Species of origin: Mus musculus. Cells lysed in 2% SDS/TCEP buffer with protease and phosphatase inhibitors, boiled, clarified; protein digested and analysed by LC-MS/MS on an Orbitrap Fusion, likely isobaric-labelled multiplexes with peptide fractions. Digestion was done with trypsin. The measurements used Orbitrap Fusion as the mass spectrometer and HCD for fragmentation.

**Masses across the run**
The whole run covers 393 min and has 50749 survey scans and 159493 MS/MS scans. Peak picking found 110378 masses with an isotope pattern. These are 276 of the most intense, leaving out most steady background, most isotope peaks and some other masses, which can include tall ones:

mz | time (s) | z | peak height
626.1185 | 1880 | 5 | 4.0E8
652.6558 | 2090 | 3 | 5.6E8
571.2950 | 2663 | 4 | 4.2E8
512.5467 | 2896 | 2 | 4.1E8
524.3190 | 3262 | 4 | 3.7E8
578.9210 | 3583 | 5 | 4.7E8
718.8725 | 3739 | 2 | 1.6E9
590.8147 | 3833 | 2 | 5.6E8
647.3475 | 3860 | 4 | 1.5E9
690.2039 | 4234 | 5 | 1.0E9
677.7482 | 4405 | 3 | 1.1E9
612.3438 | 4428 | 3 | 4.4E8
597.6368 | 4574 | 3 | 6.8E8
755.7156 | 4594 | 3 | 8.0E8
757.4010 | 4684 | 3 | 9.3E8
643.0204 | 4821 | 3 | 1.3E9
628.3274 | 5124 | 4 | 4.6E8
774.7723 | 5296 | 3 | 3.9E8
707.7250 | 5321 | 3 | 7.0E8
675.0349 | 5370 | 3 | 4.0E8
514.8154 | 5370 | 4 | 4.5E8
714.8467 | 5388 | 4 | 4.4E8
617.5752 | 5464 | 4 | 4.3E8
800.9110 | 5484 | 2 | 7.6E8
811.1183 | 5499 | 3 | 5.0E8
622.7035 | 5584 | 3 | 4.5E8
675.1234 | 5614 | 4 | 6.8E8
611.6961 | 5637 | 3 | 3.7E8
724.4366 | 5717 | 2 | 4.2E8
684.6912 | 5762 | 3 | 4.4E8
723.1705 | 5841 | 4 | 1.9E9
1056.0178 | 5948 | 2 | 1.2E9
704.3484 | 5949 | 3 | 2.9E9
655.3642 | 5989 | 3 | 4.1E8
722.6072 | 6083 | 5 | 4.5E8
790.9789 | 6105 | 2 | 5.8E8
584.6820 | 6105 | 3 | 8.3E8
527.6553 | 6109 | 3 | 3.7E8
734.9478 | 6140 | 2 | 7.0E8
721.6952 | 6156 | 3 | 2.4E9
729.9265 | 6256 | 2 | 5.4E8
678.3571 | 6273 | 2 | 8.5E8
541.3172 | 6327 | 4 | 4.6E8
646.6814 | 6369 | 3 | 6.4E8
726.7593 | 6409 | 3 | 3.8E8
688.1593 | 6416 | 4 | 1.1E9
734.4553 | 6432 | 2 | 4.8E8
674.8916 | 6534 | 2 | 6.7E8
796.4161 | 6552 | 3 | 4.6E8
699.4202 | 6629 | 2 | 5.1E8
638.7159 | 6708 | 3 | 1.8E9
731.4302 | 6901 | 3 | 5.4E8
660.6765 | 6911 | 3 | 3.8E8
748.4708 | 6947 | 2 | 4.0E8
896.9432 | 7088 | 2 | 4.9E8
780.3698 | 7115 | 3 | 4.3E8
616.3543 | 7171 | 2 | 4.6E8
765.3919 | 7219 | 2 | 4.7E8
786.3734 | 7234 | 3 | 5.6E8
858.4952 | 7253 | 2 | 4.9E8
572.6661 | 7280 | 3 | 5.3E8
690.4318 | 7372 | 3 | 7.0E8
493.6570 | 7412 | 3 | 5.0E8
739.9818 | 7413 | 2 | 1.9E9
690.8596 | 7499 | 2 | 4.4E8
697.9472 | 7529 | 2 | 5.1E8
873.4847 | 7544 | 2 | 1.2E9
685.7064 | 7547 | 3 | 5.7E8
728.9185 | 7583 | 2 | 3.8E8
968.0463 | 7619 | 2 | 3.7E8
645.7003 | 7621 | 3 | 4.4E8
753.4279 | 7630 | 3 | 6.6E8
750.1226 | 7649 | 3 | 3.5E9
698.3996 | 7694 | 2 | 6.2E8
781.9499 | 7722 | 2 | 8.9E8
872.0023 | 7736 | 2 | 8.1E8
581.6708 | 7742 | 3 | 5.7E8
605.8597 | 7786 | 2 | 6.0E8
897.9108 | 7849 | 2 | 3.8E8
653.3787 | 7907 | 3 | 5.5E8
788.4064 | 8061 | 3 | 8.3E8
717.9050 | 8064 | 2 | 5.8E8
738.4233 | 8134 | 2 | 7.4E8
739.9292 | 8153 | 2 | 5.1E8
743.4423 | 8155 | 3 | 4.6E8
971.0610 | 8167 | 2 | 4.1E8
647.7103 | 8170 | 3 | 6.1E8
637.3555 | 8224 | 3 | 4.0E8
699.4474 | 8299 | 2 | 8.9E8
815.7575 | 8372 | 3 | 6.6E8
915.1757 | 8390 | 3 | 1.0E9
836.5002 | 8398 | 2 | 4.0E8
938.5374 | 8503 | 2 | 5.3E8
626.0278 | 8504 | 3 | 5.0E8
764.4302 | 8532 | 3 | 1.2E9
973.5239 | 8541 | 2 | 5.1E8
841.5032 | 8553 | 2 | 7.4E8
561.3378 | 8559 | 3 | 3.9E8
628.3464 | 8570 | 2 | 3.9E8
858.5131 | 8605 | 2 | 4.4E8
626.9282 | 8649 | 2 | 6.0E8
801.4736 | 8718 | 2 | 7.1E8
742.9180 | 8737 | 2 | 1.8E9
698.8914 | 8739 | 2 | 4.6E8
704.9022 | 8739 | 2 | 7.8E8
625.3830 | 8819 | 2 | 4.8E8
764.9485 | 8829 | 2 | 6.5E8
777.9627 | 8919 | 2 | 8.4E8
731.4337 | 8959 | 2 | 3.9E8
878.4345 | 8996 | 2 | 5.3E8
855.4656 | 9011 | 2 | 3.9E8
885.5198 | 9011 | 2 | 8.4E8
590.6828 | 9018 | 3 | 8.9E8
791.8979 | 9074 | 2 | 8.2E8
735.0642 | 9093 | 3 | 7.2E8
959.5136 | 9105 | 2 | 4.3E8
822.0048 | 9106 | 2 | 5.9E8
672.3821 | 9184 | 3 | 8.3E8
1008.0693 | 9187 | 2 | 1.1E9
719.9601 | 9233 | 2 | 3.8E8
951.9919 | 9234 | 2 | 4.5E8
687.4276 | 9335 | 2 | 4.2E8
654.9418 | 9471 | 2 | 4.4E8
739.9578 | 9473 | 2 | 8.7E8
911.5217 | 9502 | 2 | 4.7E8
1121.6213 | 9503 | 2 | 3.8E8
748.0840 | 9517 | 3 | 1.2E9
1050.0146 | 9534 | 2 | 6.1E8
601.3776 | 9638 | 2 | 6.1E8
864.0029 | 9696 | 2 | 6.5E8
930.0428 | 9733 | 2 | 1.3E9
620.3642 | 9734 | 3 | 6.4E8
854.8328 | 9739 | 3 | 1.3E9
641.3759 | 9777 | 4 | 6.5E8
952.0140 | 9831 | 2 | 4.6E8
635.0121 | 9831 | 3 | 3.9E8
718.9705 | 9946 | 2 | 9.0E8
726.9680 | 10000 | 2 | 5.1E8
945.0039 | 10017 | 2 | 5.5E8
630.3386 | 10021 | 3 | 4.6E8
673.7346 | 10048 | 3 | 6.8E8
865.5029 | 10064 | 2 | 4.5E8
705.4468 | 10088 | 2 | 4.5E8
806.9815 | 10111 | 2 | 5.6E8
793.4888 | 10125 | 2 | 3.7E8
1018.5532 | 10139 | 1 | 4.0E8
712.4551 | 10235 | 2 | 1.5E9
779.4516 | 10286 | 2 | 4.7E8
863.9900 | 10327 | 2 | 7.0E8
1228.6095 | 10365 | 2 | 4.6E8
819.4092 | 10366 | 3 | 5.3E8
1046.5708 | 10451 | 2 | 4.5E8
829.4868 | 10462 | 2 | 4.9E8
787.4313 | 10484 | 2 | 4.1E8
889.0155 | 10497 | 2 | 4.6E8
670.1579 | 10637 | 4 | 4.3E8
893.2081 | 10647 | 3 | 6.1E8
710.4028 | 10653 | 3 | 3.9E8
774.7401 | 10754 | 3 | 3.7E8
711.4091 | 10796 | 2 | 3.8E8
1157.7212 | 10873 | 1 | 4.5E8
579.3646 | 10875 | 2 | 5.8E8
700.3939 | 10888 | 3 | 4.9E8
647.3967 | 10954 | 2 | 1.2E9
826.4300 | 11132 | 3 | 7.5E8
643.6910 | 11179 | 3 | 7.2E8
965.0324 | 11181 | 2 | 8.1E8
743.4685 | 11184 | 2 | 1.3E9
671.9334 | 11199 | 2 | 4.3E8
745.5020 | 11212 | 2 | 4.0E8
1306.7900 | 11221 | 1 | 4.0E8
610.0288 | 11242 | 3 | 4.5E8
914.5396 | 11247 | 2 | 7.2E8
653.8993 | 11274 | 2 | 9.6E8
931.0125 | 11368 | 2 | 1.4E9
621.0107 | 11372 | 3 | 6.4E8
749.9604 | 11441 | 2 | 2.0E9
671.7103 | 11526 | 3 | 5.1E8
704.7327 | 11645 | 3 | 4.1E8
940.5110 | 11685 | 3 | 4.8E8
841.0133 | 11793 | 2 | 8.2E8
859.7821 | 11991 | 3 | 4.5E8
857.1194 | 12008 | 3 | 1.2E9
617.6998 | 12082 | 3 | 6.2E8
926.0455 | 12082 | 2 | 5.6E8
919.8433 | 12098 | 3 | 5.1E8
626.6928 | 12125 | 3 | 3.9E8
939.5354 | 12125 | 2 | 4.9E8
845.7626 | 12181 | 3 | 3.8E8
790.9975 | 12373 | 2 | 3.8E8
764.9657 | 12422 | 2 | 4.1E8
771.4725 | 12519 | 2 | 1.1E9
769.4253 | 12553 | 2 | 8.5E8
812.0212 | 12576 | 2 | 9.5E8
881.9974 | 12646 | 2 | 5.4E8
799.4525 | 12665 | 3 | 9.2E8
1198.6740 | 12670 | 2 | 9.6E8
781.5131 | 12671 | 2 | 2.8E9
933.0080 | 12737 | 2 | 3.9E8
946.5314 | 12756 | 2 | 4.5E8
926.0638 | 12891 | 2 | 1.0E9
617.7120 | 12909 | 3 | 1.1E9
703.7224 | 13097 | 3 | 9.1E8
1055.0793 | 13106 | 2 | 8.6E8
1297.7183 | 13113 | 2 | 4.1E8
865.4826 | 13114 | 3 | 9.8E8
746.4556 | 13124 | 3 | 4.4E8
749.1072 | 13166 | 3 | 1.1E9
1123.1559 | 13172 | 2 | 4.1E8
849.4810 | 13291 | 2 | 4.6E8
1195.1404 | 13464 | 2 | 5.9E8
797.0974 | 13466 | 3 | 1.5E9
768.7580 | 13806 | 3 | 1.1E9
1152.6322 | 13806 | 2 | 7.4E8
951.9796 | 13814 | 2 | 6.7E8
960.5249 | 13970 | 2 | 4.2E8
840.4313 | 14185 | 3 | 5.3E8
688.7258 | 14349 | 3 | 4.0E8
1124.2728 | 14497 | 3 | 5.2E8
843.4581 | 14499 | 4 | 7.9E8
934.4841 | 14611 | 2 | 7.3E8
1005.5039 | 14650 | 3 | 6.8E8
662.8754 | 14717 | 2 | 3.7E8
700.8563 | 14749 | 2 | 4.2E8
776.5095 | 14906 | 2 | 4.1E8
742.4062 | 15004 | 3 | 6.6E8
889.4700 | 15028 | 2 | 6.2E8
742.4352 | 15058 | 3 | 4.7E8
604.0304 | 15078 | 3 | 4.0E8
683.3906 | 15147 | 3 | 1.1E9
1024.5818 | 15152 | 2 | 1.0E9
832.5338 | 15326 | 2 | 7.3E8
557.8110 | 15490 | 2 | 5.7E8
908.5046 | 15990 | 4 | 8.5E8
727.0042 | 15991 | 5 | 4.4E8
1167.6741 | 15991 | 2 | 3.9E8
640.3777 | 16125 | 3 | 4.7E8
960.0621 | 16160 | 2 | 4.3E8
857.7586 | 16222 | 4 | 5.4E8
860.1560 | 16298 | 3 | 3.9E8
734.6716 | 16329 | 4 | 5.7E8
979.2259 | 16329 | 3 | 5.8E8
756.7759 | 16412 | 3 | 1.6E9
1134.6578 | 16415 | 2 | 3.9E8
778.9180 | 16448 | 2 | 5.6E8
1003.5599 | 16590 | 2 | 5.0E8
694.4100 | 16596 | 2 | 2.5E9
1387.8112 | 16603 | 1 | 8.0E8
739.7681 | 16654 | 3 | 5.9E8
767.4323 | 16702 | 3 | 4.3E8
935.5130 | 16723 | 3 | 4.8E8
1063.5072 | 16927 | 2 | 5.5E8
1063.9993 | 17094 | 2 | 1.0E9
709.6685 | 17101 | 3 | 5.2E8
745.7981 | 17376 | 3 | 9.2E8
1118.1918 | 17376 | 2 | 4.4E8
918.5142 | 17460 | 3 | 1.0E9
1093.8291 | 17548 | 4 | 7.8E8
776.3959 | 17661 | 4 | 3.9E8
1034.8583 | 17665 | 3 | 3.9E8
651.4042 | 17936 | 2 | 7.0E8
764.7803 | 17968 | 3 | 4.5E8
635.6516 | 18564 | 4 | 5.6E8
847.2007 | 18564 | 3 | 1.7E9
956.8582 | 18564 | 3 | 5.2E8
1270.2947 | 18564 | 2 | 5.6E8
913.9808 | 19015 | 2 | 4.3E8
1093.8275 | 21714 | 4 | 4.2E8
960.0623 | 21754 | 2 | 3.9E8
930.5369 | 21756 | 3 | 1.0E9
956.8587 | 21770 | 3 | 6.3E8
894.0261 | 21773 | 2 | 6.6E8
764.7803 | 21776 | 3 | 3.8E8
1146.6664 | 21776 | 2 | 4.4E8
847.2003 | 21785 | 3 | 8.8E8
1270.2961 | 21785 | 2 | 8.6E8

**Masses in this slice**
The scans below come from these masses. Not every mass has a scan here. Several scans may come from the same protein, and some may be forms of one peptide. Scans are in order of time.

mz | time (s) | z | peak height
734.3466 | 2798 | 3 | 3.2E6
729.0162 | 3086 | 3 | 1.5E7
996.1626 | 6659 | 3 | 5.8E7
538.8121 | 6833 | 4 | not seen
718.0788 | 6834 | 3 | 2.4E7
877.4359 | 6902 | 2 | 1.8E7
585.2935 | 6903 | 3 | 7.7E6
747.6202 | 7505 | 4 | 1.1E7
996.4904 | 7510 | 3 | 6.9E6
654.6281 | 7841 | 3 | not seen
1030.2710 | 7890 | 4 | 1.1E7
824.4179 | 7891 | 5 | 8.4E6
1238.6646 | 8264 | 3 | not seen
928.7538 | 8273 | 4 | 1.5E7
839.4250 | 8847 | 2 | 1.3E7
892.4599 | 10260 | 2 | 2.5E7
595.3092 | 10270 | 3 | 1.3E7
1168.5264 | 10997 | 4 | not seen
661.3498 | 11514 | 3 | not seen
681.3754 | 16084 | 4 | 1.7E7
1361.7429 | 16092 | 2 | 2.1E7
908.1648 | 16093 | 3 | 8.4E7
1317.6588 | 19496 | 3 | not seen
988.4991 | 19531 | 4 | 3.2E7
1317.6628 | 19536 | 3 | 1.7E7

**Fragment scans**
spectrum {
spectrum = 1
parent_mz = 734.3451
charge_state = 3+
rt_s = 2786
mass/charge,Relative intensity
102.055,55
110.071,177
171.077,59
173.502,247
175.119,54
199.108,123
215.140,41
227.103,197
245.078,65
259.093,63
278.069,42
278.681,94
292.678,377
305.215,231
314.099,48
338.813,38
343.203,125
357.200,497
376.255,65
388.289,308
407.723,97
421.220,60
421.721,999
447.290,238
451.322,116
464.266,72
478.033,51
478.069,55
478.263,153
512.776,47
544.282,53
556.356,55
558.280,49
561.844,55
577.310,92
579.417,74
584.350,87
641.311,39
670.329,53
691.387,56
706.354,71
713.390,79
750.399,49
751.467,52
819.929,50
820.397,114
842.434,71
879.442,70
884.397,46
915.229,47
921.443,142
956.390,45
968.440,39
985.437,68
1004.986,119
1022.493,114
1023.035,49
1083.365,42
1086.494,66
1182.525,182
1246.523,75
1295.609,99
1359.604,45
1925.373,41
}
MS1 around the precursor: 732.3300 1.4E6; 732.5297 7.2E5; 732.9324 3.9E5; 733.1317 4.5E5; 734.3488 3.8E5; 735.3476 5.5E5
Proposed sequence: [TMTpro]-AAHEEIC[Carbamidomethyl]TTNEGVM[Oxidation]YR
Estimated confidence: secure
Next best: none
From: Fibronectin (Fn1, P11276)
Assignments: 175.119 y1, 641.311 y5, 884.397 y7, 985.437 y8, 1086.494 y9, 1246.523 y10, 1359.604 y11, 376.255 b1, 447.290 b2, 584.350 b3, 292.678 b3 2+, 713.390 b4, 357.200 b4 2+, 842.434 b5, 421.721 b5 2+, 478.263 b6 2+, 558.280 b7 2+, 421.220 y3-CH4SO, 577.310 y5-CH4SO, 706.354 y6-CH4SO, 820.397 y7-CH4SO, 921.443 y8-CH4SO, 1022.493 y9-CH4SO, 1182.525 y10-CH4SO, 1295.609 y11-CH4SO, 556.356 a3, 259.093 internal EE, 102.055 immonium E, 110.071 immonium H, 305.215 cleaved tag

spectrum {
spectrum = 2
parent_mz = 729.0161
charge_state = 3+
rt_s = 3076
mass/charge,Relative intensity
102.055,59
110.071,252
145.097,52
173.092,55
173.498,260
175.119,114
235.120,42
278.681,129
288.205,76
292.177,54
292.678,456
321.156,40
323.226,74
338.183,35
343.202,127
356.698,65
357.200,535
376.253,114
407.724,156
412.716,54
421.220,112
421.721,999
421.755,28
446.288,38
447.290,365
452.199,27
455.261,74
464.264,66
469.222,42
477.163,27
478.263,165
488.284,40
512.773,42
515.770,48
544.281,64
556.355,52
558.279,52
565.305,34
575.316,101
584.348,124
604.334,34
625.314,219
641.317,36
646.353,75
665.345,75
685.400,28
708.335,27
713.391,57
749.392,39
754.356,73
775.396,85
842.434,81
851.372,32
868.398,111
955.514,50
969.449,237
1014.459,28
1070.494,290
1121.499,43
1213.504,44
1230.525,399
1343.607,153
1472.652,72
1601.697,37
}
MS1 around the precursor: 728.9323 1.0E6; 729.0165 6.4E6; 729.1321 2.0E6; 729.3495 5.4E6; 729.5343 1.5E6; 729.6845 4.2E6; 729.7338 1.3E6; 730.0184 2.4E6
Relative to scan 1, this peptide measures about 15.99 Da lighter. The peaks in common include that scan's b3 2+, b4, b4 2+, b5, b5 2+, b6 2+, b7 2+ and y1. Shifted by that mass: that scan's y5 to 625.314, y7 to 868.398, y8 to 969.449, y9 to 1070.494, y10 to 1230.525.
Proposed sequence: [TMTpro]-AAHEEIC[Carbamidomethyl]TTNEGVMYR
Estimated confidence: secure
Next best: none
From: Fibronectin (Fn1, P11276)
Assignments: 175.119 y1, 338.183 y2, 469.222 y3, 625.314 y5, 754.356 y6, 868.398 y7, 969.449 y8, 1070.494 y9, 1230.525 y10, 1343.607 y11, 1472.652 y12, 1601.697 y13, 376.253 b1, 447.290 b2, 584.348 b3, 292.678 b3 2+, 713.391 b4, 357.200 b4 2+, 842.434 b5, 421.721 b5 2+, 955.514 b6, 478.263 b6 2+, 558.279 b7 2+, 321.156 y2-NH3, 452.199 y3-NH3, 851.372 y7-NH3, 1213.504 y10-NH3, 412.716 b5-H2O 2+, 556.355 a3, 685.400 a4, 102.055 immonium E, 110.071 immonium H

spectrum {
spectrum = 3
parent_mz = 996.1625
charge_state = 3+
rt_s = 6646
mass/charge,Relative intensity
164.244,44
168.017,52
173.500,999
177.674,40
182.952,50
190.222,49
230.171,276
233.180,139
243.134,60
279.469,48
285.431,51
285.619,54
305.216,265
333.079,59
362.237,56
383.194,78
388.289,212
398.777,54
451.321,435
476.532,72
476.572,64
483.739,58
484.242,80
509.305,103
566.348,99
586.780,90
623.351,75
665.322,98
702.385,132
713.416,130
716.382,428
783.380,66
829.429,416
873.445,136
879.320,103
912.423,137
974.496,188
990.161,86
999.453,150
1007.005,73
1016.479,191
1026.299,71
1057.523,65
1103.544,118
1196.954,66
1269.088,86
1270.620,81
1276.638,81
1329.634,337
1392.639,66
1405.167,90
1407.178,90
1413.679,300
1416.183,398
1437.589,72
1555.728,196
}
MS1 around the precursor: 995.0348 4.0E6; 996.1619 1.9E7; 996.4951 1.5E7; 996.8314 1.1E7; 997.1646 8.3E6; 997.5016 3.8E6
Proposed sequence: [TMTpro]-GFNC[Carbamidomethyl]ESK[TMTpro]PEPEETC[Carbamidomethyl]FDK[TMTpro]
Estimated confidence: secure
Next best: none
From: Fibronectin (Fn1, P11276)
Assignments: 451.321 y1, 566.348 y2, 713.416 y3, 873.445 y4, 974.496 y5, 1103.544 y6, 1329.634 y8, 665.322 y8 2+, 1555.728 y10, 362.237 b1, 509.305 b2, 623.351 b3, 783.380 b4, 912.423 b5, 999.453 b6, 716.382 b7 2+, 829.429 b9 2+, 1007.005 b12 2+, 1057.523 b13 2+, 990.161 parent-H2O 3+, 305.216 cleaved tag

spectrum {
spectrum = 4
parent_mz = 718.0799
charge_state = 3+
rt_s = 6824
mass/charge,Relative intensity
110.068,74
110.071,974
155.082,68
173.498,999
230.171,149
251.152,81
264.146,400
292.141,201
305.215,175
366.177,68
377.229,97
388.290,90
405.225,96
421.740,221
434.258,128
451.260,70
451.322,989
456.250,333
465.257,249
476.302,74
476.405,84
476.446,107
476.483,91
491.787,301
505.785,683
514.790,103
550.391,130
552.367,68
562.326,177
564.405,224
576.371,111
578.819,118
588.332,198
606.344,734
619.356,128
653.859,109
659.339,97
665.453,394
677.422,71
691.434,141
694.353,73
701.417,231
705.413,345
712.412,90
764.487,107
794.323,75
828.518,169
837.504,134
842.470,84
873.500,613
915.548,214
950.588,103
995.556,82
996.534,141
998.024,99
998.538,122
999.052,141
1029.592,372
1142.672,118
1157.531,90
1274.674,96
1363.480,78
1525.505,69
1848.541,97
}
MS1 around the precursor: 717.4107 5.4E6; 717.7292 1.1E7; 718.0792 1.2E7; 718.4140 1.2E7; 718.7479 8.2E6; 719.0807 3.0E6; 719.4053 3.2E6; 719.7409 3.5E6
Proposed sequence: [TMTpro]-EATIPGHLNSYTIK[TMTpro]
Estimated confidence: secure
Next best: none
From: Fibronectin (Fn1, P11276)
Assignments: 451.322 y1, 564.405 y2, 665.453 y3, 828.518 y4, 915.548 y5, 1029.592 y6, 1142.672 y7, 434.258 b1, 606.344 b3, 873.500 b6, 505.785 b7 2+, 562.326 b8 2+, 588.332 b3-H2O, 701.417 b4-H2O, 653.859 b10-H2O 2+, 712.412 parent-NH3 3+, 155.082 internal PG, 251.152 internal HL, 292.141 internal PGH, 405.225 internal IPGH, 110.071 immonium H, 305.215 cleaved tag

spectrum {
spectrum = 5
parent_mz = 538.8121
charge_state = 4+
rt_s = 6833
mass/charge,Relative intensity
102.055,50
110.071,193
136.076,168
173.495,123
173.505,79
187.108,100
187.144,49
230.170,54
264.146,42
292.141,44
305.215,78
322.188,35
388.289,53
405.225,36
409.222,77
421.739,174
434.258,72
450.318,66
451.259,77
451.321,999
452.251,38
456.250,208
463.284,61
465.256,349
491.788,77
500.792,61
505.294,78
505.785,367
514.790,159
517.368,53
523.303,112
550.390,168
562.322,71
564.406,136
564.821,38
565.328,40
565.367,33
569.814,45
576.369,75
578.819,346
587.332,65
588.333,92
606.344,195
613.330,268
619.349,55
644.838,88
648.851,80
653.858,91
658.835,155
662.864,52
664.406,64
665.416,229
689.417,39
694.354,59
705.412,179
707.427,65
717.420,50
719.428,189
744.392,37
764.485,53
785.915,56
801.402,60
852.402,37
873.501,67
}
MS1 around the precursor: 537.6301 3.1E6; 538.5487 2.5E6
Same neutral mass as scan 4, in a different charge state and at about the same time. Recurring here: that scan's b1, b3, b6, b7 2+, b8 2+, y1 and y2.
Proposed sequence: [TMTpro]-EATIPGHLNSYTIK[TMTpro]
Estimated confidence: secure
Next best: none
From: Fibronectin (Fn1, P11276)
Assignments: 451.321 y1, 564.406 y2, 434.258 b1, 505.294 b2, 606.344 b3, 719.428 b4, 873.501 b6, 505.785 b7 2+, 562.322 b8 2+, 619.349 b9 2+, 662.864 b10 2+, 744.392 b11 2+, 588.333 b3-H2O, 653.858 b10-H2O 2+, 785.915 b12-H2O 2+, 292.141 internal PGH, 405.225 internal IPGH, 102.055 immonium E, 110.071 immonium H, 136.076 immonium Y, 305.215 cleaved tag
Probably co-isolated: [TMTpro]-SALEHSVQC[Carbamidomethyl]AVDVK[TMTpro], 4+, precursor 538.55. Ions: 463.284 b2, 550.390 y2, 576.369 b3, 665.416 y3, 705.412 b4, 764.485 y4

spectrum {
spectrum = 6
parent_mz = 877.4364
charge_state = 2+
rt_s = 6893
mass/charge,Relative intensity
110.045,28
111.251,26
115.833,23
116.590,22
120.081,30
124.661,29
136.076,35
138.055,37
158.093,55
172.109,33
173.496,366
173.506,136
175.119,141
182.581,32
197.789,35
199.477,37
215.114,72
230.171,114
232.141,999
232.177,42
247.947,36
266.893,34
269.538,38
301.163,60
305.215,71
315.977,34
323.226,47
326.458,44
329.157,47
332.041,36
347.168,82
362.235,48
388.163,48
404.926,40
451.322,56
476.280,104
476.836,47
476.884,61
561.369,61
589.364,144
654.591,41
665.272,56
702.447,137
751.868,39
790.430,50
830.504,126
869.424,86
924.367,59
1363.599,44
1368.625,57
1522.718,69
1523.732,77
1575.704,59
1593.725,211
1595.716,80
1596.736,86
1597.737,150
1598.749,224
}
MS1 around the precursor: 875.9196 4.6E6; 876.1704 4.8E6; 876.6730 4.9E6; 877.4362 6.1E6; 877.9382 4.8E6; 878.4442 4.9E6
Proposed sequence: [TMTpro]-GNLLQC[Carbamidomethyl]VC[Carbamidomethyl]TGN[Deamidated]GR
Estimated confidence: secure
Next best: none
From: Fibronectin (Fn1, P11276)
Assignments: 175.119 y1, 232.141 y2, 347.168 y3, 665.272 y6, 924.367 y8, 362.235 b1, 476.280 b2, 589.364 b3, 702.447 b4, 830.504 b5, 1522.718 b11, 158.093 y1-NH3, 215.114 y2-NH3, 329.157 y3-H2O, 561.369 a3, 388.163 internal QC[Carbamidomethyl]V, 305.215 cleaved tag, 1523.732 b11 isotope

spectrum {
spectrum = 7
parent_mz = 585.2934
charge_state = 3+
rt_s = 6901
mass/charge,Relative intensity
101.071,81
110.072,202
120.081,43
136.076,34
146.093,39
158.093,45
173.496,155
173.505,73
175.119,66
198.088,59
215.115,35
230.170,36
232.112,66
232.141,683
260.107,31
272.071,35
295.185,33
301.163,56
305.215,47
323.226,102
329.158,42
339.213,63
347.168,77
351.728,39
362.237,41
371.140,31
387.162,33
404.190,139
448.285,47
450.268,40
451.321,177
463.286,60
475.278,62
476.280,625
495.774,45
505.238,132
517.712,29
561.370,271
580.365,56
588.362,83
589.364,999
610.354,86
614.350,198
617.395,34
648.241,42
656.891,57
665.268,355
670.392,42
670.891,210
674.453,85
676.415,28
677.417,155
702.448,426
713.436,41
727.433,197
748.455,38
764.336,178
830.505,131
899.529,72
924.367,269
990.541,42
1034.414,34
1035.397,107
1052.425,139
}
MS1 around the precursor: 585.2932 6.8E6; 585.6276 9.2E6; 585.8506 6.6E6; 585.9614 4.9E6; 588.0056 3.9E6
Same neutral mass as scan 6, in a different charge state and at about the same time. The peaks in common include scan 6's b3, b4, b5, y1, y2, y3, y6 and y8.
Proposed sequence: [TMTpro]-GNLLQC[Carbamidomethyl]VC[Carbamidomethyl]TGN[Deamidated]GR
Estimated confidence: secure
Next best: none
From: Fibronectin (Fn1, P11276)
Assignments: 175.119 y1, 232.141 y2, 347.168 y3, 404.190 y4, 505.238 y5, 665.268 y6, 764.336 y7, 924.367 y8, 1052.425 y9, 362.237 b1, 476.280 b2, 589.364 b3, 702.448 b4, 830.505 b5, 990.541 b6, 158.093 y1-NH3, 215.115 y2-NH3, 329.158 y3-H2O, 387.162 y4-NH3, 648.241 y6-NH3, 1034.414 y9-H2O, 1035.397 y9-NH3, 517.712 y9-H2O 2+, 448.285 a2, 561.370 a3, 674.453 a4, 232.112 internal C[Carbamidomethyl]V-CO, 260.107 internal C[Carbamidomethyl]V, 101.071 immonium Q, 305.215 cleaved tag

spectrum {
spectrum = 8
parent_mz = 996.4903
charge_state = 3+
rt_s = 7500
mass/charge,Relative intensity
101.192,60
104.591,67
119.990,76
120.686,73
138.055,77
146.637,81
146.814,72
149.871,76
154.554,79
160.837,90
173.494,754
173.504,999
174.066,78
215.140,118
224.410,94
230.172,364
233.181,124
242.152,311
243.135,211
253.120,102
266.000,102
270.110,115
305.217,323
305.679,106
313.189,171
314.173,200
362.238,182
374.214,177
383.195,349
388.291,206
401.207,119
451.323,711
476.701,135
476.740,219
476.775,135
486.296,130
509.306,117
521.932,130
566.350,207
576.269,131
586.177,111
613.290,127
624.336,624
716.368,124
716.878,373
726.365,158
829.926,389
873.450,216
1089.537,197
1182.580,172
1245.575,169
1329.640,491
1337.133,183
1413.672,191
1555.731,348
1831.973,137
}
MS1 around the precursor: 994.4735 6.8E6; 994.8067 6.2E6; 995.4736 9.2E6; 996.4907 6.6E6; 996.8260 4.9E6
Compared with scan 3, the neutral mass is about 0.98 Da heavier. Recurring here: that scan's b1, b2, y1, y2, y4, y8 and y10. Shifted by that mass, divided by the ion's charge: scan 3's b3 to 624.336, b7 2+ to 716.878, b9 2+ to 829.926.
Proposed sequence: [TMTpro]-GFN[Deamidated]C[Carbamidomethyl]ESK[TMTpro]PEPEETC[Carbamidomethyl]FDK[TMTpro]
Estimated confidence: secure
Next best: none
From: Fibronectin (Fn1, P11276)
Assignments: 451.323 y1, 566.350 y2, 873.450 y4, 1329.640 y8, 1555.731 y10, 1182.580 y14 2+, 362.238 b1, 509.306 b2, 624.336 b3, 716.878 b7 2+, 829.926 b9 2+, 305.217 cleaved tag

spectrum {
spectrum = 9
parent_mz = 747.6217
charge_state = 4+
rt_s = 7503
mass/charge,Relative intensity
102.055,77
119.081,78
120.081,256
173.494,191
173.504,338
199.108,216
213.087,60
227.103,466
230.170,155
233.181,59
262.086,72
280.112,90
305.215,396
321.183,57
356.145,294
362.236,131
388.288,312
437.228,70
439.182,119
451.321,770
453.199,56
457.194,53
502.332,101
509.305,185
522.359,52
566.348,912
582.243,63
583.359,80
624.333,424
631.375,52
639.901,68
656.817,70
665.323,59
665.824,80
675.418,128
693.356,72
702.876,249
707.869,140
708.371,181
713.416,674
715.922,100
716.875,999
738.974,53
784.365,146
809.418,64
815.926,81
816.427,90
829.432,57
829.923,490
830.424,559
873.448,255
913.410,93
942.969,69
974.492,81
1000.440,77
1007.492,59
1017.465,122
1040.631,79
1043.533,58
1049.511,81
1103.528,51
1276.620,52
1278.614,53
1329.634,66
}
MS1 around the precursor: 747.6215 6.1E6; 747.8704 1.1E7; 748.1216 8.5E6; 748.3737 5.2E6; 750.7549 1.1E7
The same neutral mass as scan 8, at another charge and at about the same time. Shared peaks include scan 8's b2, b3, b7 2+, b9 2+, y1, y2, y4 and y8.
Proposed sequence: [TMTpro]-GFN[Deamidated]C[Carbamidomethyl]ESK[TMTpro]PEPEETC[Carbamidomethyl]FDK[TMTpro]
Estimated confidence: secure
Next best: none
From: Fibronectin (Fn1, P11276)
Assignments: 451.321 y1, 566.348 y2, 713.416 y3, 873.448 y4, 437.228 y4 2+, 974.492 y5, 1103.528 y6, 1329.634 y8, 665.323 y8 2+, 362.236 b1, 509.305 b2, 624.333 b3, 784.365 b4, 913.410 b5, 1000.440 b6, 716.875 b7 2+, 829.923 b9 2+, 942.969 b11 2+, 1007.492 b12 2+, 707.869 b7-H2O 2+, 1049.511 b13-NH3 2+, 199.108 internal PE-CO, 227.103 internal PE, 262.086 internal TC[Carbamidomethyl], 356.145 internal EPE, 453.199 internal PEPE, 457.194 internal PEET, 582.243 internal PEPEE, 809.418 internal C[Carbamidomethyl]ESK[TMTpro], 102.055 immonium E, 120.081 immonium F, 305.215 cleaved tag, 665.824 y8 2+ isotope, 708.371 b7-H2O 2+ isotope, 830.424 b9 2+ isotope

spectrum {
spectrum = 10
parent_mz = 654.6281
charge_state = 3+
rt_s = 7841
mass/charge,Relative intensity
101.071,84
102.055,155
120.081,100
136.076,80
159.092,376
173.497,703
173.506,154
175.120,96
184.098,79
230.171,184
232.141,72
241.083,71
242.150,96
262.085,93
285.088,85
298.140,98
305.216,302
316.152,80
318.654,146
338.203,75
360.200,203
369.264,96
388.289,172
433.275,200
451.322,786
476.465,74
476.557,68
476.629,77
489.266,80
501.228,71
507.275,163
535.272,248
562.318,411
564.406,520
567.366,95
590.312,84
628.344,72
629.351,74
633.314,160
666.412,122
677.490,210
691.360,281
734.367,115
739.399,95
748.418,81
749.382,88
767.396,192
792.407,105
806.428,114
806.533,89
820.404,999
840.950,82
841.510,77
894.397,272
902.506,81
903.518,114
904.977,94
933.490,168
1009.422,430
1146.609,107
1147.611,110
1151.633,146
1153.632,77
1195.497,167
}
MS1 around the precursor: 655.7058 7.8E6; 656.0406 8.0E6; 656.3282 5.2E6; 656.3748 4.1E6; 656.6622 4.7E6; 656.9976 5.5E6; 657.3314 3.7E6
Proposed sequence: [TMTpro]-DSM[Oxidation]IWDC[Carbamidomethyl]TC[Carbamidomethyl]IGAGR
Estimated confidence: probable
Next best: none
From: Fibronectin (Fn1, P11276)
Assignments: 175.120 y1, 232.141 y2, 360.200 y4, 633.314 y6, 734.367 y7, 894.397 y8, 1009.422 y9, 1195.497 y10, 507.275 b2, 767.396 b4, 489.266 b2-H2O, 590.312 b3-CH4SO, 749.382 b4-H2O, 739.399 a4, 242.150 internal IGA, 159.092 immonium W, 305.216 cleaved tag

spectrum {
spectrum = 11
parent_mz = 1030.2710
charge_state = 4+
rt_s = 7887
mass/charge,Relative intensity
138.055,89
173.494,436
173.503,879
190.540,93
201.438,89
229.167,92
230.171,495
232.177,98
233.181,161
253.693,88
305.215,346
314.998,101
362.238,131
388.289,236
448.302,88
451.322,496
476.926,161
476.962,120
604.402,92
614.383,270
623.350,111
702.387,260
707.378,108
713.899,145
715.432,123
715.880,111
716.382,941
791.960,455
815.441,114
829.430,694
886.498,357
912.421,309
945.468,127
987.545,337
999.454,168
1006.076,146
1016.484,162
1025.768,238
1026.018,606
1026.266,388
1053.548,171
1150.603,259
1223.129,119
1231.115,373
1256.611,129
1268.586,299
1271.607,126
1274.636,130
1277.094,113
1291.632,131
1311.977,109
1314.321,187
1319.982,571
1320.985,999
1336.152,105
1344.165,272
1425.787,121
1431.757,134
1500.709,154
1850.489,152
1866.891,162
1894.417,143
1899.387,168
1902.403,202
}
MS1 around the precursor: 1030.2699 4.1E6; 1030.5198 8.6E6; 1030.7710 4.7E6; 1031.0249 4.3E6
Compared with scan 3, this peptide measures about 1131.59 Da heavier. Shared peaks include that scan's b1, b3, b5, b6, b7 2+, b9 2+ and y1. Shifted by that mass, divided by the ion's charge: that scan's y8 2+ to 1231.115 (y15 2+ here).
Proposed sequence: [TMTpro]-GFNC[Carbamidomethyl]ESK[TMTpro]PEPEETC[Carbamidomethyl]FDK[TMTpro]YTGNTYK[TMTpro]
Estimated confidence: secure
Next best: none
From: Fibronectin (Fn1, P11276)
Assignments: 451.322 y1, 614.383 y2, 715.432 y3, 886.498 y5, 987.545 y6, 1150.603 y7, 791.960 y8 2+, 1053.548 y12 2+, 1231.115 y15 2+, 1344.165 y17 2+, 362.238 b1, 623.350 b3, 912.421 b5, 999.454 b6, 1431.757 b7, 716.382 b7 2+, 829.430 b9 2+, 1268.586 b16 2+, 707.378 b7-H2O 2+, 1025.768 parent-H2O 4+, 1026.018 parent-NH3 4+, 305.215 cleaved tag, 1026.266 parent-NH3 4+ isotope

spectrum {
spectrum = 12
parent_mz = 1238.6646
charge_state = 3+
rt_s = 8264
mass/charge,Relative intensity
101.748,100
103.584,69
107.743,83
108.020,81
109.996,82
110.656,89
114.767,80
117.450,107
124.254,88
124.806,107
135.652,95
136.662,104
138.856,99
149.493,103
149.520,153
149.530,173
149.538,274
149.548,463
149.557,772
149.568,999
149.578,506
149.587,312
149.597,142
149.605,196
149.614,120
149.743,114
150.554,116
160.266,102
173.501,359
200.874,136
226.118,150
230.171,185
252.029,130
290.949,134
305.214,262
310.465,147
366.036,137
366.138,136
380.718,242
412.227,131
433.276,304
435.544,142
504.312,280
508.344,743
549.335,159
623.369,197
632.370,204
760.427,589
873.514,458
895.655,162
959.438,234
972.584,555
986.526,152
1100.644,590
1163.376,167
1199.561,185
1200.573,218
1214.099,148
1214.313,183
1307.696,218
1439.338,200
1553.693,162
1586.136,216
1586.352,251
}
Proposed sequence: [TMTpro]-QAQQIVQPQSPVAVSQSK[TMTpro]PGC[Carbamidomethyl]FDN[Deamidated]GK[TMTpro] picked at isotope +2
Estimated confidence: probable
Next best: none
From: Fibronectin (Fn1, P11276)
Assignments: 508.344 y2, 623.369 y3, 1199.561 y8, 433.276 b1, 504.312 b2, 632.370 b3, 760.427 b4, 873.514 b5, 972.584 b6, 1100.644 b7, 305.214 cleaved tag, 1200.573 y8 isotope

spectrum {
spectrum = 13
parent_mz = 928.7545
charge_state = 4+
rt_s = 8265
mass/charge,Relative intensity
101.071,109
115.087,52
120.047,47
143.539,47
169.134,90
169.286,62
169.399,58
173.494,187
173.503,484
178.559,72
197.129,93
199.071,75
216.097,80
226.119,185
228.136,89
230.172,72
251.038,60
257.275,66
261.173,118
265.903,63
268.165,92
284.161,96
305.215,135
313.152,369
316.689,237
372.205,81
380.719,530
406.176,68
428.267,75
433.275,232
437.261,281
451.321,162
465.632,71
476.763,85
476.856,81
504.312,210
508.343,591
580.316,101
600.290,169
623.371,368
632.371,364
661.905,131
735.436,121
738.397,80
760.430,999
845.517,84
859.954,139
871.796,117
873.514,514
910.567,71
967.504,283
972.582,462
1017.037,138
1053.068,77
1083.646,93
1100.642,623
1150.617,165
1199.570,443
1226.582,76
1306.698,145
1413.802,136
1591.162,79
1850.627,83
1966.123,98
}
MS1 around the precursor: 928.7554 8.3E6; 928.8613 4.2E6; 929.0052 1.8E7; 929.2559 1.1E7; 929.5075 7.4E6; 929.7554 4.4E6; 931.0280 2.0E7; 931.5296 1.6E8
Proposed sequence: [TMTpro]-QAQQIVQPQSPVAVSQSK[TMTpro]PGC[Carbamidomethyl]FDN[Deamidated]GK[TMTpro]
Estimated confidence: secure
Next best: none
From: Fibronectin (Fn1, P11276)
Assignments: 451.321 y1, 508.343 y2, 623.371 y3, 738.397 y4, 1199.570 y8, 600.290 y8 2+, 859.954 y10 2+, 967.504 y12 2+, 1017.037 y13 2+, 1150.617 y16 2+, 1306.698 y19 2+, 433.275 b1, 504.312 b2, 632.371 b3, 760.430 b4, 873.514 b5, 972.582 b6, 1100.642 b7, 845.517 a5, 169.134 internal PV-CO, 197.129 internal PV, 216.097 internal QS, 226.119 internal QP, 228.136 internal VQ, 268.165 internal PVA, 284.161 internal SPV, 313.152 internal PQS, 735.436 internal SQSK[TMTpro], 101.071 immonium Q, 305.215 cleaved tag

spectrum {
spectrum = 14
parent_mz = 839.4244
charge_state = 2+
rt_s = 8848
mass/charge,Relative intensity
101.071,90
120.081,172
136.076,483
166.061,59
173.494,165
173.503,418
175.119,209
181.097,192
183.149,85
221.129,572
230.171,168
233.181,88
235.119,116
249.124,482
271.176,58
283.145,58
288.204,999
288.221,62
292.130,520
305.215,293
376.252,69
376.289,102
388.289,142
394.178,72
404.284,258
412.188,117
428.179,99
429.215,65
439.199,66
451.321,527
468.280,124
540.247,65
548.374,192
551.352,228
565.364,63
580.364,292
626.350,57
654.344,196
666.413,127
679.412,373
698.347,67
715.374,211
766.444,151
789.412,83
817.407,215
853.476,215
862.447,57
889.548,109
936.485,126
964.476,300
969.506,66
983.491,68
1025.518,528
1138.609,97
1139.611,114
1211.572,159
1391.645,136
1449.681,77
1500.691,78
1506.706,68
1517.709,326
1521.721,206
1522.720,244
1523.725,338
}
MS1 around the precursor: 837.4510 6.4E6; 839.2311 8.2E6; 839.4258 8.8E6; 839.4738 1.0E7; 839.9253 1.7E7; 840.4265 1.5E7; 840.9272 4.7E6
Proposed sequence: TFYQIGDSWEK[TMTpro]
Estimated confidence: secure
Next best: none
From: Fibronectin (Fn1, P11276)
Assignments: 451.321 y1, 580.364 y2, 766.444 y3, 853.476 y4, 1025.518 y6, 1138.609 y7, 715.374 y9 2+, 249.124 b2, 412.188 b3, 540.247 b4, 394.178 b3-H2O, 221.129 a2, 439.199 internal FYQ, 101.071 immonium Q, 120.081 immonium F, 136.076 immonium Y, 305.215 cleaved tag, 1139.611 y7 isotope

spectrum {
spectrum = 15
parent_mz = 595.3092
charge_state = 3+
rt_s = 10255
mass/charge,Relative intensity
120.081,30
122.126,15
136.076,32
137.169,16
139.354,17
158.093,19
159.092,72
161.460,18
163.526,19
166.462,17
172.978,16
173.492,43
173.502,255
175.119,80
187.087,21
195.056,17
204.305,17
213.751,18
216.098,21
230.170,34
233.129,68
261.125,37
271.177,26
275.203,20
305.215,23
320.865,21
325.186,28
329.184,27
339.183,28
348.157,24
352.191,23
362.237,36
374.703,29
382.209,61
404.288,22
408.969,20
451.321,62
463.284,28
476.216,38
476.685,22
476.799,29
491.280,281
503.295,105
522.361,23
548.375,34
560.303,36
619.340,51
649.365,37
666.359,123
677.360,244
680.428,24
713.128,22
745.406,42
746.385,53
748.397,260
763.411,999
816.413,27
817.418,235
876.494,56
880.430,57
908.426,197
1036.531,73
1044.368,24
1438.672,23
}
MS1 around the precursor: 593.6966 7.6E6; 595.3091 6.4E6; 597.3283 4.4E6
Proposed sequence: [TMTpro]-GEWAC[Carbamidomethyl]IPYSQLR
Estimated confidence: secure
Next best: none
From: Fibronectin (Fn1, P11276)
Assignments: 175.119 y1, 503.295 y4, 666.359 y5, 763.411 y6, 382.209 y6 2+, 876.494 y7, 1036.531 y8, 362.237 b1, 491.280 b2, 677.360 b3, 748.397 b4, 908.426 b5, 158.093 y1-NH3, 271.177 y2-NH3, 745.406 y6-H2O, 746.385 y6-NH3, 463.284 a2, 649.365 a3, 880.430 a5, 216.098 internal SQ, 233.129 internal PY-CO, 261.125 internal PY, 329.184 internal SQL, 348.157 internal PYS, 476.216 internal PYSQ, 136.076 immonium Y, 159.092 immonium W, 305.215 cleaved tag

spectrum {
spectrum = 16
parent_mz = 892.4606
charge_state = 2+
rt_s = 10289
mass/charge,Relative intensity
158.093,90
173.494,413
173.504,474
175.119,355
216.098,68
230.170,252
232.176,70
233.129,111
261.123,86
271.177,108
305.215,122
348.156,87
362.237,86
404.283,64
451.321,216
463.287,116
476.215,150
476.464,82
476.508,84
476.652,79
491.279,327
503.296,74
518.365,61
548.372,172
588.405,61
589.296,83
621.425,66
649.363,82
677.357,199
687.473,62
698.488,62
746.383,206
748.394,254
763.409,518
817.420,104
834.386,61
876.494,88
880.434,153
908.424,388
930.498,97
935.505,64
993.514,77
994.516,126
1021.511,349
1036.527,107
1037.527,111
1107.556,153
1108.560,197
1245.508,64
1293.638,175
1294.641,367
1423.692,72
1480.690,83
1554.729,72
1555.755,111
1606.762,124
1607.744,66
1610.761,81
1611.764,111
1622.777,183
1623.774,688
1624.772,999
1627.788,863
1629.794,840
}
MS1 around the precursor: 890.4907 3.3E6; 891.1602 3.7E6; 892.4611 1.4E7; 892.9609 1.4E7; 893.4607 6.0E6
Same neutral mass as scan 15, at another charge. The peaks in common include that scan's b3, b4, b5, y1, y4, y6, y7 and y8.
Proposed sequence: [TMTpro]-GEWAC[Carbamidomethyl]IPYSQLR
Estimated confidence: secure
Next best: none
From: Fibronectin (Fn1, P11276)
Assignments: 175.119 y1, 503.296 y4, 763.409 y6, 876.494 y7, 1036.527 y8, 1107.556 y9, 1293.638 y10, 362.237 b1, 491.279 b2, 677.357 b3, 748.394 b4, 908.424 b5, 1021.511 b6, 158.093 y1-NH3, 271.177 y2-NH3, 746.383 y6-NH3, 463.287 a2, 649.363 a3, 880.434 a5, 993.514 a6, 348.156 internal PYS, 476.215 internal PYSQ, 589.296 internal PYSQL, 305.215 cleaved tag, 1037.527 y8 isotope, 1108.560 y9 isotope

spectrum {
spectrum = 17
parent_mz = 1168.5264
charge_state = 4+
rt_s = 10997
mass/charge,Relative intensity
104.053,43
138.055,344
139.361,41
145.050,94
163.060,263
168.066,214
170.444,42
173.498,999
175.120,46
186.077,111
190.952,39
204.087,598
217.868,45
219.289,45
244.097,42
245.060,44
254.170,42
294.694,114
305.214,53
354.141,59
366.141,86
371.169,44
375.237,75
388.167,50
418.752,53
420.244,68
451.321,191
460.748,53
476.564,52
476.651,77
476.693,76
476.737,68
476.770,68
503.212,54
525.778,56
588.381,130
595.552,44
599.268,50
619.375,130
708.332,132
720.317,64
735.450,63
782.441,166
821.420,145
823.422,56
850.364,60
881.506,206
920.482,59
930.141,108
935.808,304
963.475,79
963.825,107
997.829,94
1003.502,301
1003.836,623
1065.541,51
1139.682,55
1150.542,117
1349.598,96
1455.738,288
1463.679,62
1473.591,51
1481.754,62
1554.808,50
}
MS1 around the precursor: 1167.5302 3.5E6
Proposed sequence: [TMTpro]-DQC[Carbamidomethyl]IVDDITYNVNDTFHK[TMTpro] carrying about 1865 Da of N-glycan of unsettled composition, taking the precursor as the M+1 isotope peak
Estimated confidence: probable
Next best: none
From: Fibronectin (Fn1, P11276)
Assignments: 451.321 y1, 588.381 y2, 294.694 y2 2+, 735.450 y3, 418.752 y4 2+, 420.244 b1, 708.332 b3, 821.420 b4, 920.482 b5, 1150.542 b7, 138.055 HexNAc fragment, 168.066 HexNAc-2H2O, 186.077 HexNAc-H2O, 204.087 HexNAc, 366.141 HexHexNAc, 935.808 Y0 3+, 1003.502 Y1 3+, 305.214 cleaved tag, 1003.836 Y1 3+ isotope

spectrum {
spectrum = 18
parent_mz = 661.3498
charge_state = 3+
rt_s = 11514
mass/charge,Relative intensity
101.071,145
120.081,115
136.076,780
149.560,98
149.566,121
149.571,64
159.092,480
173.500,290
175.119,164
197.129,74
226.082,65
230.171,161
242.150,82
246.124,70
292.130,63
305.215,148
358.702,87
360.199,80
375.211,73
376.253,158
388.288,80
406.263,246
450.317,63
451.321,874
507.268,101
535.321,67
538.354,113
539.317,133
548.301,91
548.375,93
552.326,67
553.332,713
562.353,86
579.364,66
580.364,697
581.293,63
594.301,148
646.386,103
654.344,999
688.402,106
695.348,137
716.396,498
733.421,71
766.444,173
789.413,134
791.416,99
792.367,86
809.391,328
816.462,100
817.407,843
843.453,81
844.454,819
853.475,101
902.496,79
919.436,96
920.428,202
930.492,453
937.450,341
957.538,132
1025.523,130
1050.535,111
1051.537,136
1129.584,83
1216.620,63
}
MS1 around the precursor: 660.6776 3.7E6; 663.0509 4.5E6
Against scan 14, the neutral mass is about 304.19 Da heavier. Shared peaks include scan 14's y1, y2, y3, y4 and y6. Moved by the same mass: that scan's b3 to 716.396, b4 to 844.454.
Proposed sequence: [TMTpro]-TFYQIGDSWEK[TMTpro]
Estimated confidence: probable
Next best: none
From: Fibronectin (Fn1, P11276)
Assignments: 451.321 y1, 580.364 y2, 766.444 y3, 853.475 y4, 1025.523 y6, 406.263 b1, 553.332 b2, 716.396 b3, 844.454 b4, 957.538 b5, 1129.584 b7, 1216.620 b8, 562.353 y2-H2O, 375.211 y3-NH3 2+, 535.321 b2-H2O, 688.402 a3, 816.462 a4, 242.150 internal QI, 292.130 internal YQ, 101.071 immonium Q, 120.081 immonium F, 136.076 immonium Y, 159.092 immonium W, 305.215 cleaved tag
Probably co-isolated: [TMTpro]-AYDYLIQNTSFANR, 3+, precursor 660.68. Ions: 175.119 y1, 360.199 y3, 507.268 y4, 539.317 b2, 594.301 y5, 654.344 b3, 695.348 y6, 809.391 y7, 817.407 b4, 930.492 b5, 937.450 y8, 1050.535 y9

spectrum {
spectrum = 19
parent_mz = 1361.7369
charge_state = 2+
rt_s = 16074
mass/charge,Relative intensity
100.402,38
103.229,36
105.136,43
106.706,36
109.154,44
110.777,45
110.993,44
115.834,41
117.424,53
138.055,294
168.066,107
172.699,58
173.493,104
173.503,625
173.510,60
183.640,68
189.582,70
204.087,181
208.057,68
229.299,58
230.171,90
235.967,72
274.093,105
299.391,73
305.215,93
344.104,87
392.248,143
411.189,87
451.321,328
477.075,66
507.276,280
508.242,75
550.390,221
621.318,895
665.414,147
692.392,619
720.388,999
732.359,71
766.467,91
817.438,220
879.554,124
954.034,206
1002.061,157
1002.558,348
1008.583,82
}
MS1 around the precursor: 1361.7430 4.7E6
Proposed sequence: [TMTpro]-SDNVPPPTDLQFVELTDVK[TMTpro]
Estimated confidence: secure
Next best: none
From: Fibronectin (Fn1, P11276)
Assignments: 451.321 y1, 550.390 y2, 665.414 y3, 766.467 y4, 879.554 y5, 1008.583 y6, 1002.061 y15 2+, 392.248 b1, 507.276 b2, 621.318 b3, 720.388 b4, 817.438 b5, 692.392 a4, 411.189 internal PPTD, 508.242 internal PPPTD, 305.215 cleaved tag, 1002.558 y15 2+ isotope

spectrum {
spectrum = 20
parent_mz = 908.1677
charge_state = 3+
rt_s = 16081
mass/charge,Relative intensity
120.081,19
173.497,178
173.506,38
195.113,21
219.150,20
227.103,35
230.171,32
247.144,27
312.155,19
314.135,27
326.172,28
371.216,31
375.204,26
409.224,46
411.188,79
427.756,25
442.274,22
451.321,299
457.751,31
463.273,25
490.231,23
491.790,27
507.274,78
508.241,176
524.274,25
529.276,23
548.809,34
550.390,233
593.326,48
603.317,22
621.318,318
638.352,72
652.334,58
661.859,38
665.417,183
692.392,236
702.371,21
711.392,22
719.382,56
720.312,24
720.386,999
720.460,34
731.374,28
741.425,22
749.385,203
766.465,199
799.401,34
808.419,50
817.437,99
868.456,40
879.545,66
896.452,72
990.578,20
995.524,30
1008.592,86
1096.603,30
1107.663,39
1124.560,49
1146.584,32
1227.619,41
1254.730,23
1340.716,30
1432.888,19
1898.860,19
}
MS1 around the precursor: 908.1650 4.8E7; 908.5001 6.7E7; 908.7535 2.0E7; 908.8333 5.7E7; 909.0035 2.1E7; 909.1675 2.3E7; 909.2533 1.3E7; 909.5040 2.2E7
Same neutral mass as scan 19, in a different charge state and at about the same time. Recurring here: scan 19's b4, b5, y1, y2, y3, y4, y5 and y6.
Proposed sequence: [TMTpro]-SDNVPPPTDLQFVELTDVK[TMTpro]
Estimated confidence: secure
Next best: none
From: Fibronectin (Fn1, P11276)
Assignments: 451.321 y1, 550.390 y2, 665.417 y3, 766.465 y4, 879.545 y5, 1008.592 y6, 1107.663 y7, 1254.730 y8, 507.274 b2, 621.318 b3, 720.386 b4, 817.437 b5, 1227.619 b9, 1340.716 b10, 990.578 y6-H2O, 702.371 b4-H2O, 593.326 a3, 692.392 a4, 195.113 internal PP, 219.150 internal FV-CO, 247.144 internal FV, 314.135 internal PTD, 375.204 internal QFV, 411.188 internal PPTD, 508.241 internal PPPTD, 524.274 internal PPTDL, 652.334 internal PPTDLQ, 120.081 immonium F

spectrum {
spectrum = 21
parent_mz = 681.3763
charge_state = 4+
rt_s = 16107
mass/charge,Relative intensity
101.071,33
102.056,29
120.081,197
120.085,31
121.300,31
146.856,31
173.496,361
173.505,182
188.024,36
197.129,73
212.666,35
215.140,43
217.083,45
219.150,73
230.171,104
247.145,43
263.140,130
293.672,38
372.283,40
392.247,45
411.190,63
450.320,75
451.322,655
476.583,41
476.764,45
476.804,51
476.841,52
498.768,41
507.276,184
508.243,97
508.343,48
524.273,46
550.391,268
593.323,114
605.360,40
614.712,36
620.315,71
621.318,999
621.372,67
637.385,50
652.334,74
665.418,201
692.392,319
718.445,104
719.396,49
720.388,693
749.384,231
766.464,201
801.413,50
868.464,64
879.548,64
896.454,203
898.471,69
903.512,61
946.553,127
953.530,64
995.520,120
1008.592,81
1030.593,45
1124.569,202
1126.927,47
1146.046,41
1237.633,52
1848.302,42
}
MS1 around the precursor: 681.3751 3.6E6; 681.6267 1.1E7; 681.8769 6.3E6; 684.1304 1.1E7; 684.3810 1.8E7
Same neutral mass as scan 20, at another charge and at about the same time. Recurring here: scan 20's b3, b4, y1, y2, y3, y4, y5 and y6.
Proposed sequence: [TMTpro]-SDNVPPPTDLQFVELTDVK[TMTpro]
Estimated confidence: secure
Next best: none
From: Fibronectin (Fn1, P11276)
Assignments: 451.322 y1, 550.391 y2, 665.418 y3, 766.464 y4, 879.548 y5, 1008.592 y6, 953.530 y14 2+, 392.247 b1, 507.276 b2, 621.318 b3, 720.388 b4, 593.323 a3, 692.392 a4, 197.129 internal VP, 215.140 internal LT, 217.083 internal TD, 219.150 internal FV-CO, 247.145 internal FV, 411.190 internal PPTD, 508.243 internal PPPTD, 524.273 internal PPTDL, 652.334 internal PPTDLQ, 101.071 immonium Q, 102.056 immonium E, 120.081 immonium F

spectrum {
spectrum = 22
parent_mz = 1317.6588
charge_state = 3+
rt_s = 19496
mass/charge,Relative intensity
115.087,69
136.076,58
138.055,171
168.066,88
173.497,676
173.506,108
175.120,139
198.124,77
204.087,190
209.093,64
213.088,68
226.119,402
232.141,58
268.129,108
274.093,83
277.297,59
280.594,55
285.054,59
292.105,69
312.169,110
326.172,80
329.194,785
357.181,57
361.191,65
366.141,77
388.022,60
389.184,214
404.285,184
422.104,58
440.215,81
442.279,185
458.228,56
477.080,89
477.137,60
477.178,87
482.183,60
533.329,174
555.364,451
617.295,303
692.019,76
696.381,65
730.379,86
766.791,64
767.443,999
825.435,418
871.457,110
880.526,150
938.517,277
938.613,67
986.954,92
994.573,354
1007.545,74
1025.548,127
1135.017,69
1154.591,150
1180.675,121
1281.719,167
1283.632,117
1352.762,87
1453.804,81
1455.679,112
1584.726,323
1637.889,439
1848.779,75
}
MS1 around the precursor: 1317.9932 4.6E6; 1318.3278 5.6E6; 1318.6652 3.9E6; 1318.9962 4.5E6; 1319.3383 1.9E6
Proposed sequence: [TMTpro]-VEYELSEEGDEPQYLDLPSTATSVNIPDLLPGR
Estimated confidence: secure
Next best: none
From: Fibronectin (Fn1, P11276)
Assignments: 175.120 y1, 232.141 y2, 329.194 y3, 442.279 y4, 555.364 y5, 767.443 y7, 880.526 y8, 994.573 y9, 1180.675 y11, 1281.719 y12, 1352.762 y13, 1453.804 y14, 1637.889 y16, 404.285 b1, 533.329 b2, 825.435 b4, 938.517 b5, 1025.548 b6, 1154.591 b7, 1283.632 b8, 1455.679 b10, 1584.726 b11, 312.169 y3-NH3, 1007.545 b6-H2O, 198.124 internal PQ-CO, 213.088 internal PD, 226.119 internal PQ, 326.172 internal DLP, 389.184 internal PQY, 440.215 internal NIPD, 458.228 internal PSTAT, 617.295 internal PQYLD, 730.379 internal PQYLDL, 136.076 immonium Y

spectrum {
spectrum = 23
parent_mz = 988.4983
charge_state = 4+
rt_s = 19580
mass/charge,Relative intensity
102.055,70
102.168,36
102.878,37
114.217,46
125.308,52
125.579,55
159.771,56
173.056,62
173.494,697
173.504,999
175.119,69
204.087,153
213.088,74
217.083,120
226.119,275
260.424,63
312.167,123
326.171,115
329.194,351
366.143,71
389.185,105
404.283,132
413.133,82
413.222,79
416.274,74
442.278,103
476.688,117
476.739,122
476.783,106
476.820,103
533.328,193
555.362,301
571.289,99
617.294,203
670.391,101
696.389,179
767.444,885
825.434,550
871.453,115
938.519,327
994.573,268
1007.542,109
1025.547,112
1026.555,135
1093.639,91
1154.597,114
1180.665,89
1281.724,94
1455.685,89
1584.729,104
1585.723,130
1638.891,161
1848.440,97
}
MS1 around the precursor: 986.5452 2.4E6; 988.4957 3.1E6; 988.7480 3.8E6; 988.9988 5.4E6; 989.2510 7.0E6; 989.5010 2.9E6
The same neutral mass as scan 22, at another charge. Recurring here: scan 22's y1, y3, y4, y5, y7, y9, y11 and y12.
Proposed sequence: [TMTpro]-VEYELSEEGDEPQYLDLPSTATSVNIPDLLPGR
Estimated confidence: secure
Next best: none
From: Fibronectin (Fn1, P11276)
Assignments: 175.119 y1, 329.194 y3, 442.278 y4, 555.362 y5, 670.391 y6, 767.444 y7, 994.573 y9, 1093.639 y10, 1180.665 y11, 1281.724 y12, 404.283 b1, 533.328 b2, 696.389 b3, 825.434 b4, 938.519 b5, 1025.547 b6, 1154.597 b7, 1455.685 b10, 1584.729 b11, 312.167 y3-NH3, 1007.542 b6-H2O, 173.056 internal GD, 213.088 internal PD, 217.083 internal SE, 226.119 internal PQ, 326.171 internal DLP, 389.185 internal PQY, 617.294 internal PQYLD, 102.055 immonium E, 1026.555 b6 isotope, 1585.723 b11 isotope

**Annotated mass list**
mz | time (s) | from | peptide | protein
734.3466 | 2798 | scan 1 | [TMTpro]-AAHEEIC[Carbamidomethyl]TTNEGVM[Oxidation]YR | Fn1
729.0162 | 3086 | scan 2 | [TMTpro]-AAHEEIC[Carbamidomethyl]TTNEGVMYR | Fn1
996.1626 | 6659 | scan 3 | [TMTpro]-GFNC[Carbamidomethyl]ESK[TMTpro]PEPEETC[Carbamidomethyl]FDK[TMTpro] | Fn1
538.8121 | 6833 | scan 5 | [TMTpro]-EATIPGHLNSYTIK[TMTpro] | Fn1
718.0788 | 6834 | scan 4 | [TMTpro]-EATIPGHLNSYTIK[TMTpro] | Fn1
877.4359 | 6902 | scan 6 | [TMTpro]-GNLLQC[Carbamidomethyl]VC[Carbamidomethyl]TGN[Deamidated]GR | Fn1
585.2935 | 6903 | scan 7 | [TMTpro]-GNLLQC[Carbamidomethyl]VC[Carbamidomethyl]TGN[Deamidated]GR | Fn1
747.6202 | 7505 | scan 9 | [TMTpro]-GFN[Deamidated]C[Carbamidomethyl]ESK[TMTpro]PEPEETC[Carbamidomethyl]FDK[TMTpro] | Fn1
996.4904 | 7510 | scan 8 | [TMTpro]-GFN[Deamidated]C[Carbamidomethyl]ESK[TMTpro]PEPEETC[Carbamidomethyl]FDK[TMTpro] | Fn1
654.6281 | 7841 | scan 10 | [TMTpro]-DSM[Oxidation]IWDC[Carbamidomethyl]TC[Carbamidomethyl]IGAGR | Fn1
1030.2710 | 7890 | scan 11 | [TMTpro]-GFNC[Carbamidomethyl]ESK[TMTpro]PEPEETC[Carbamidomethyl]FDK[TMTpro]YTGNTYK[TMTpro] | Fn1
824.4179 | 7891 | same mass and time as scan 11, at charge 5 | [TMTpro]-GFNC[Carbamidomethyl]ESK[TMTpro]PEPEETC[Carbamidomethyl]FDK[TMTpro]YTGNTYK[TMTpro] | Fn1
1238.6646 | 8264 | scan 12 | [TMTpro]-QAQQIVQPQSPVAVSQSK[TMTpro]PGC[Carbamidomethyl]FDN[Deamidated]GK[TMTpro] picked at isotope +2 | Fn1
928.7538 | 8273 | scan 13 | [TMTpro]-QAQQIVQPQSPVAVSQSK[TMTpro]PGC[Carbamidomethyl]FDN[Deamidated]GK[TMTpro] | Fn1
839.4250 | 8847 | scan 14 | TFYQIGDSWEK[TMTpro] | Fn1
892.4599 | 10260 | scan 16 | [TMTpro]-GEWAC[Carbamidomethyl]IPYSQLR | Fn1
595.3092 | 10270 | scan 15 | [TMTpro]-GEWAC[Carbamidomethyl]IPYSQLR | Fn1
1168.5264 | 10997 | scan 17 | [TMTpro]-DQC[Carbamidomethyl]IVDDITYNVNDTFHK[TMTpro] carrying about 1865 Da of N-glycan of unsettled composition, taking the precursor as the M+1 isotope peak | Fn1
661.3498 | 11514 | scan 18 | [TMTpro]-TFYQIGDSWEK[TMTpro] | Fn1
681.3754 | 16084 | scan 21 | [TMTpro]-SDNVPPPTDLQFVELTDVK[TMTpro] | Fn1
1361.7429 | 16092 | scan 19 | [TMTpro]-SDNVPPPTDLQFVELTDVK[TMTpro] | Fn1
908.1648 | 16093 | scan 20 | [TMTpro]-SDNVPPPTDLQFVELTDVK[TMTpro] | Fn1
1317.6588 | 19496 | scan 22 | [TMTpro]-VEYELSEEGDEPQYLDLPSTATSVNIPDLLPGR | Fn1
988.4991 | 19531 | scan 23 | [TMTpro]-VEYELSEEGDEPQYLDLPSTATSVNIPDLLPGR | Fn1
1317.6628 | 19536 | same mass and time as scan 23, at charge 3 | [TMTpro]-VEYELSEEGDEPQYLDLPSTATSVNIPDLLPGR | Fn1

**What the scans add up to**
- Scans 1, 2, 3, 4, 5, 6, 7, 8, 9, 10, 11, 12, 13, 14, 15, 16, 17, 18, 19, 20, 21, 22 and 23: 12 peptides of Fibronectin (Fn1, P11276). These scans cover residues 33-58, 85-108, 118-131, 254-266, 464-479, 504-533, 568-578, 656-669, 751-783 and 903-921 of its 2477 residues.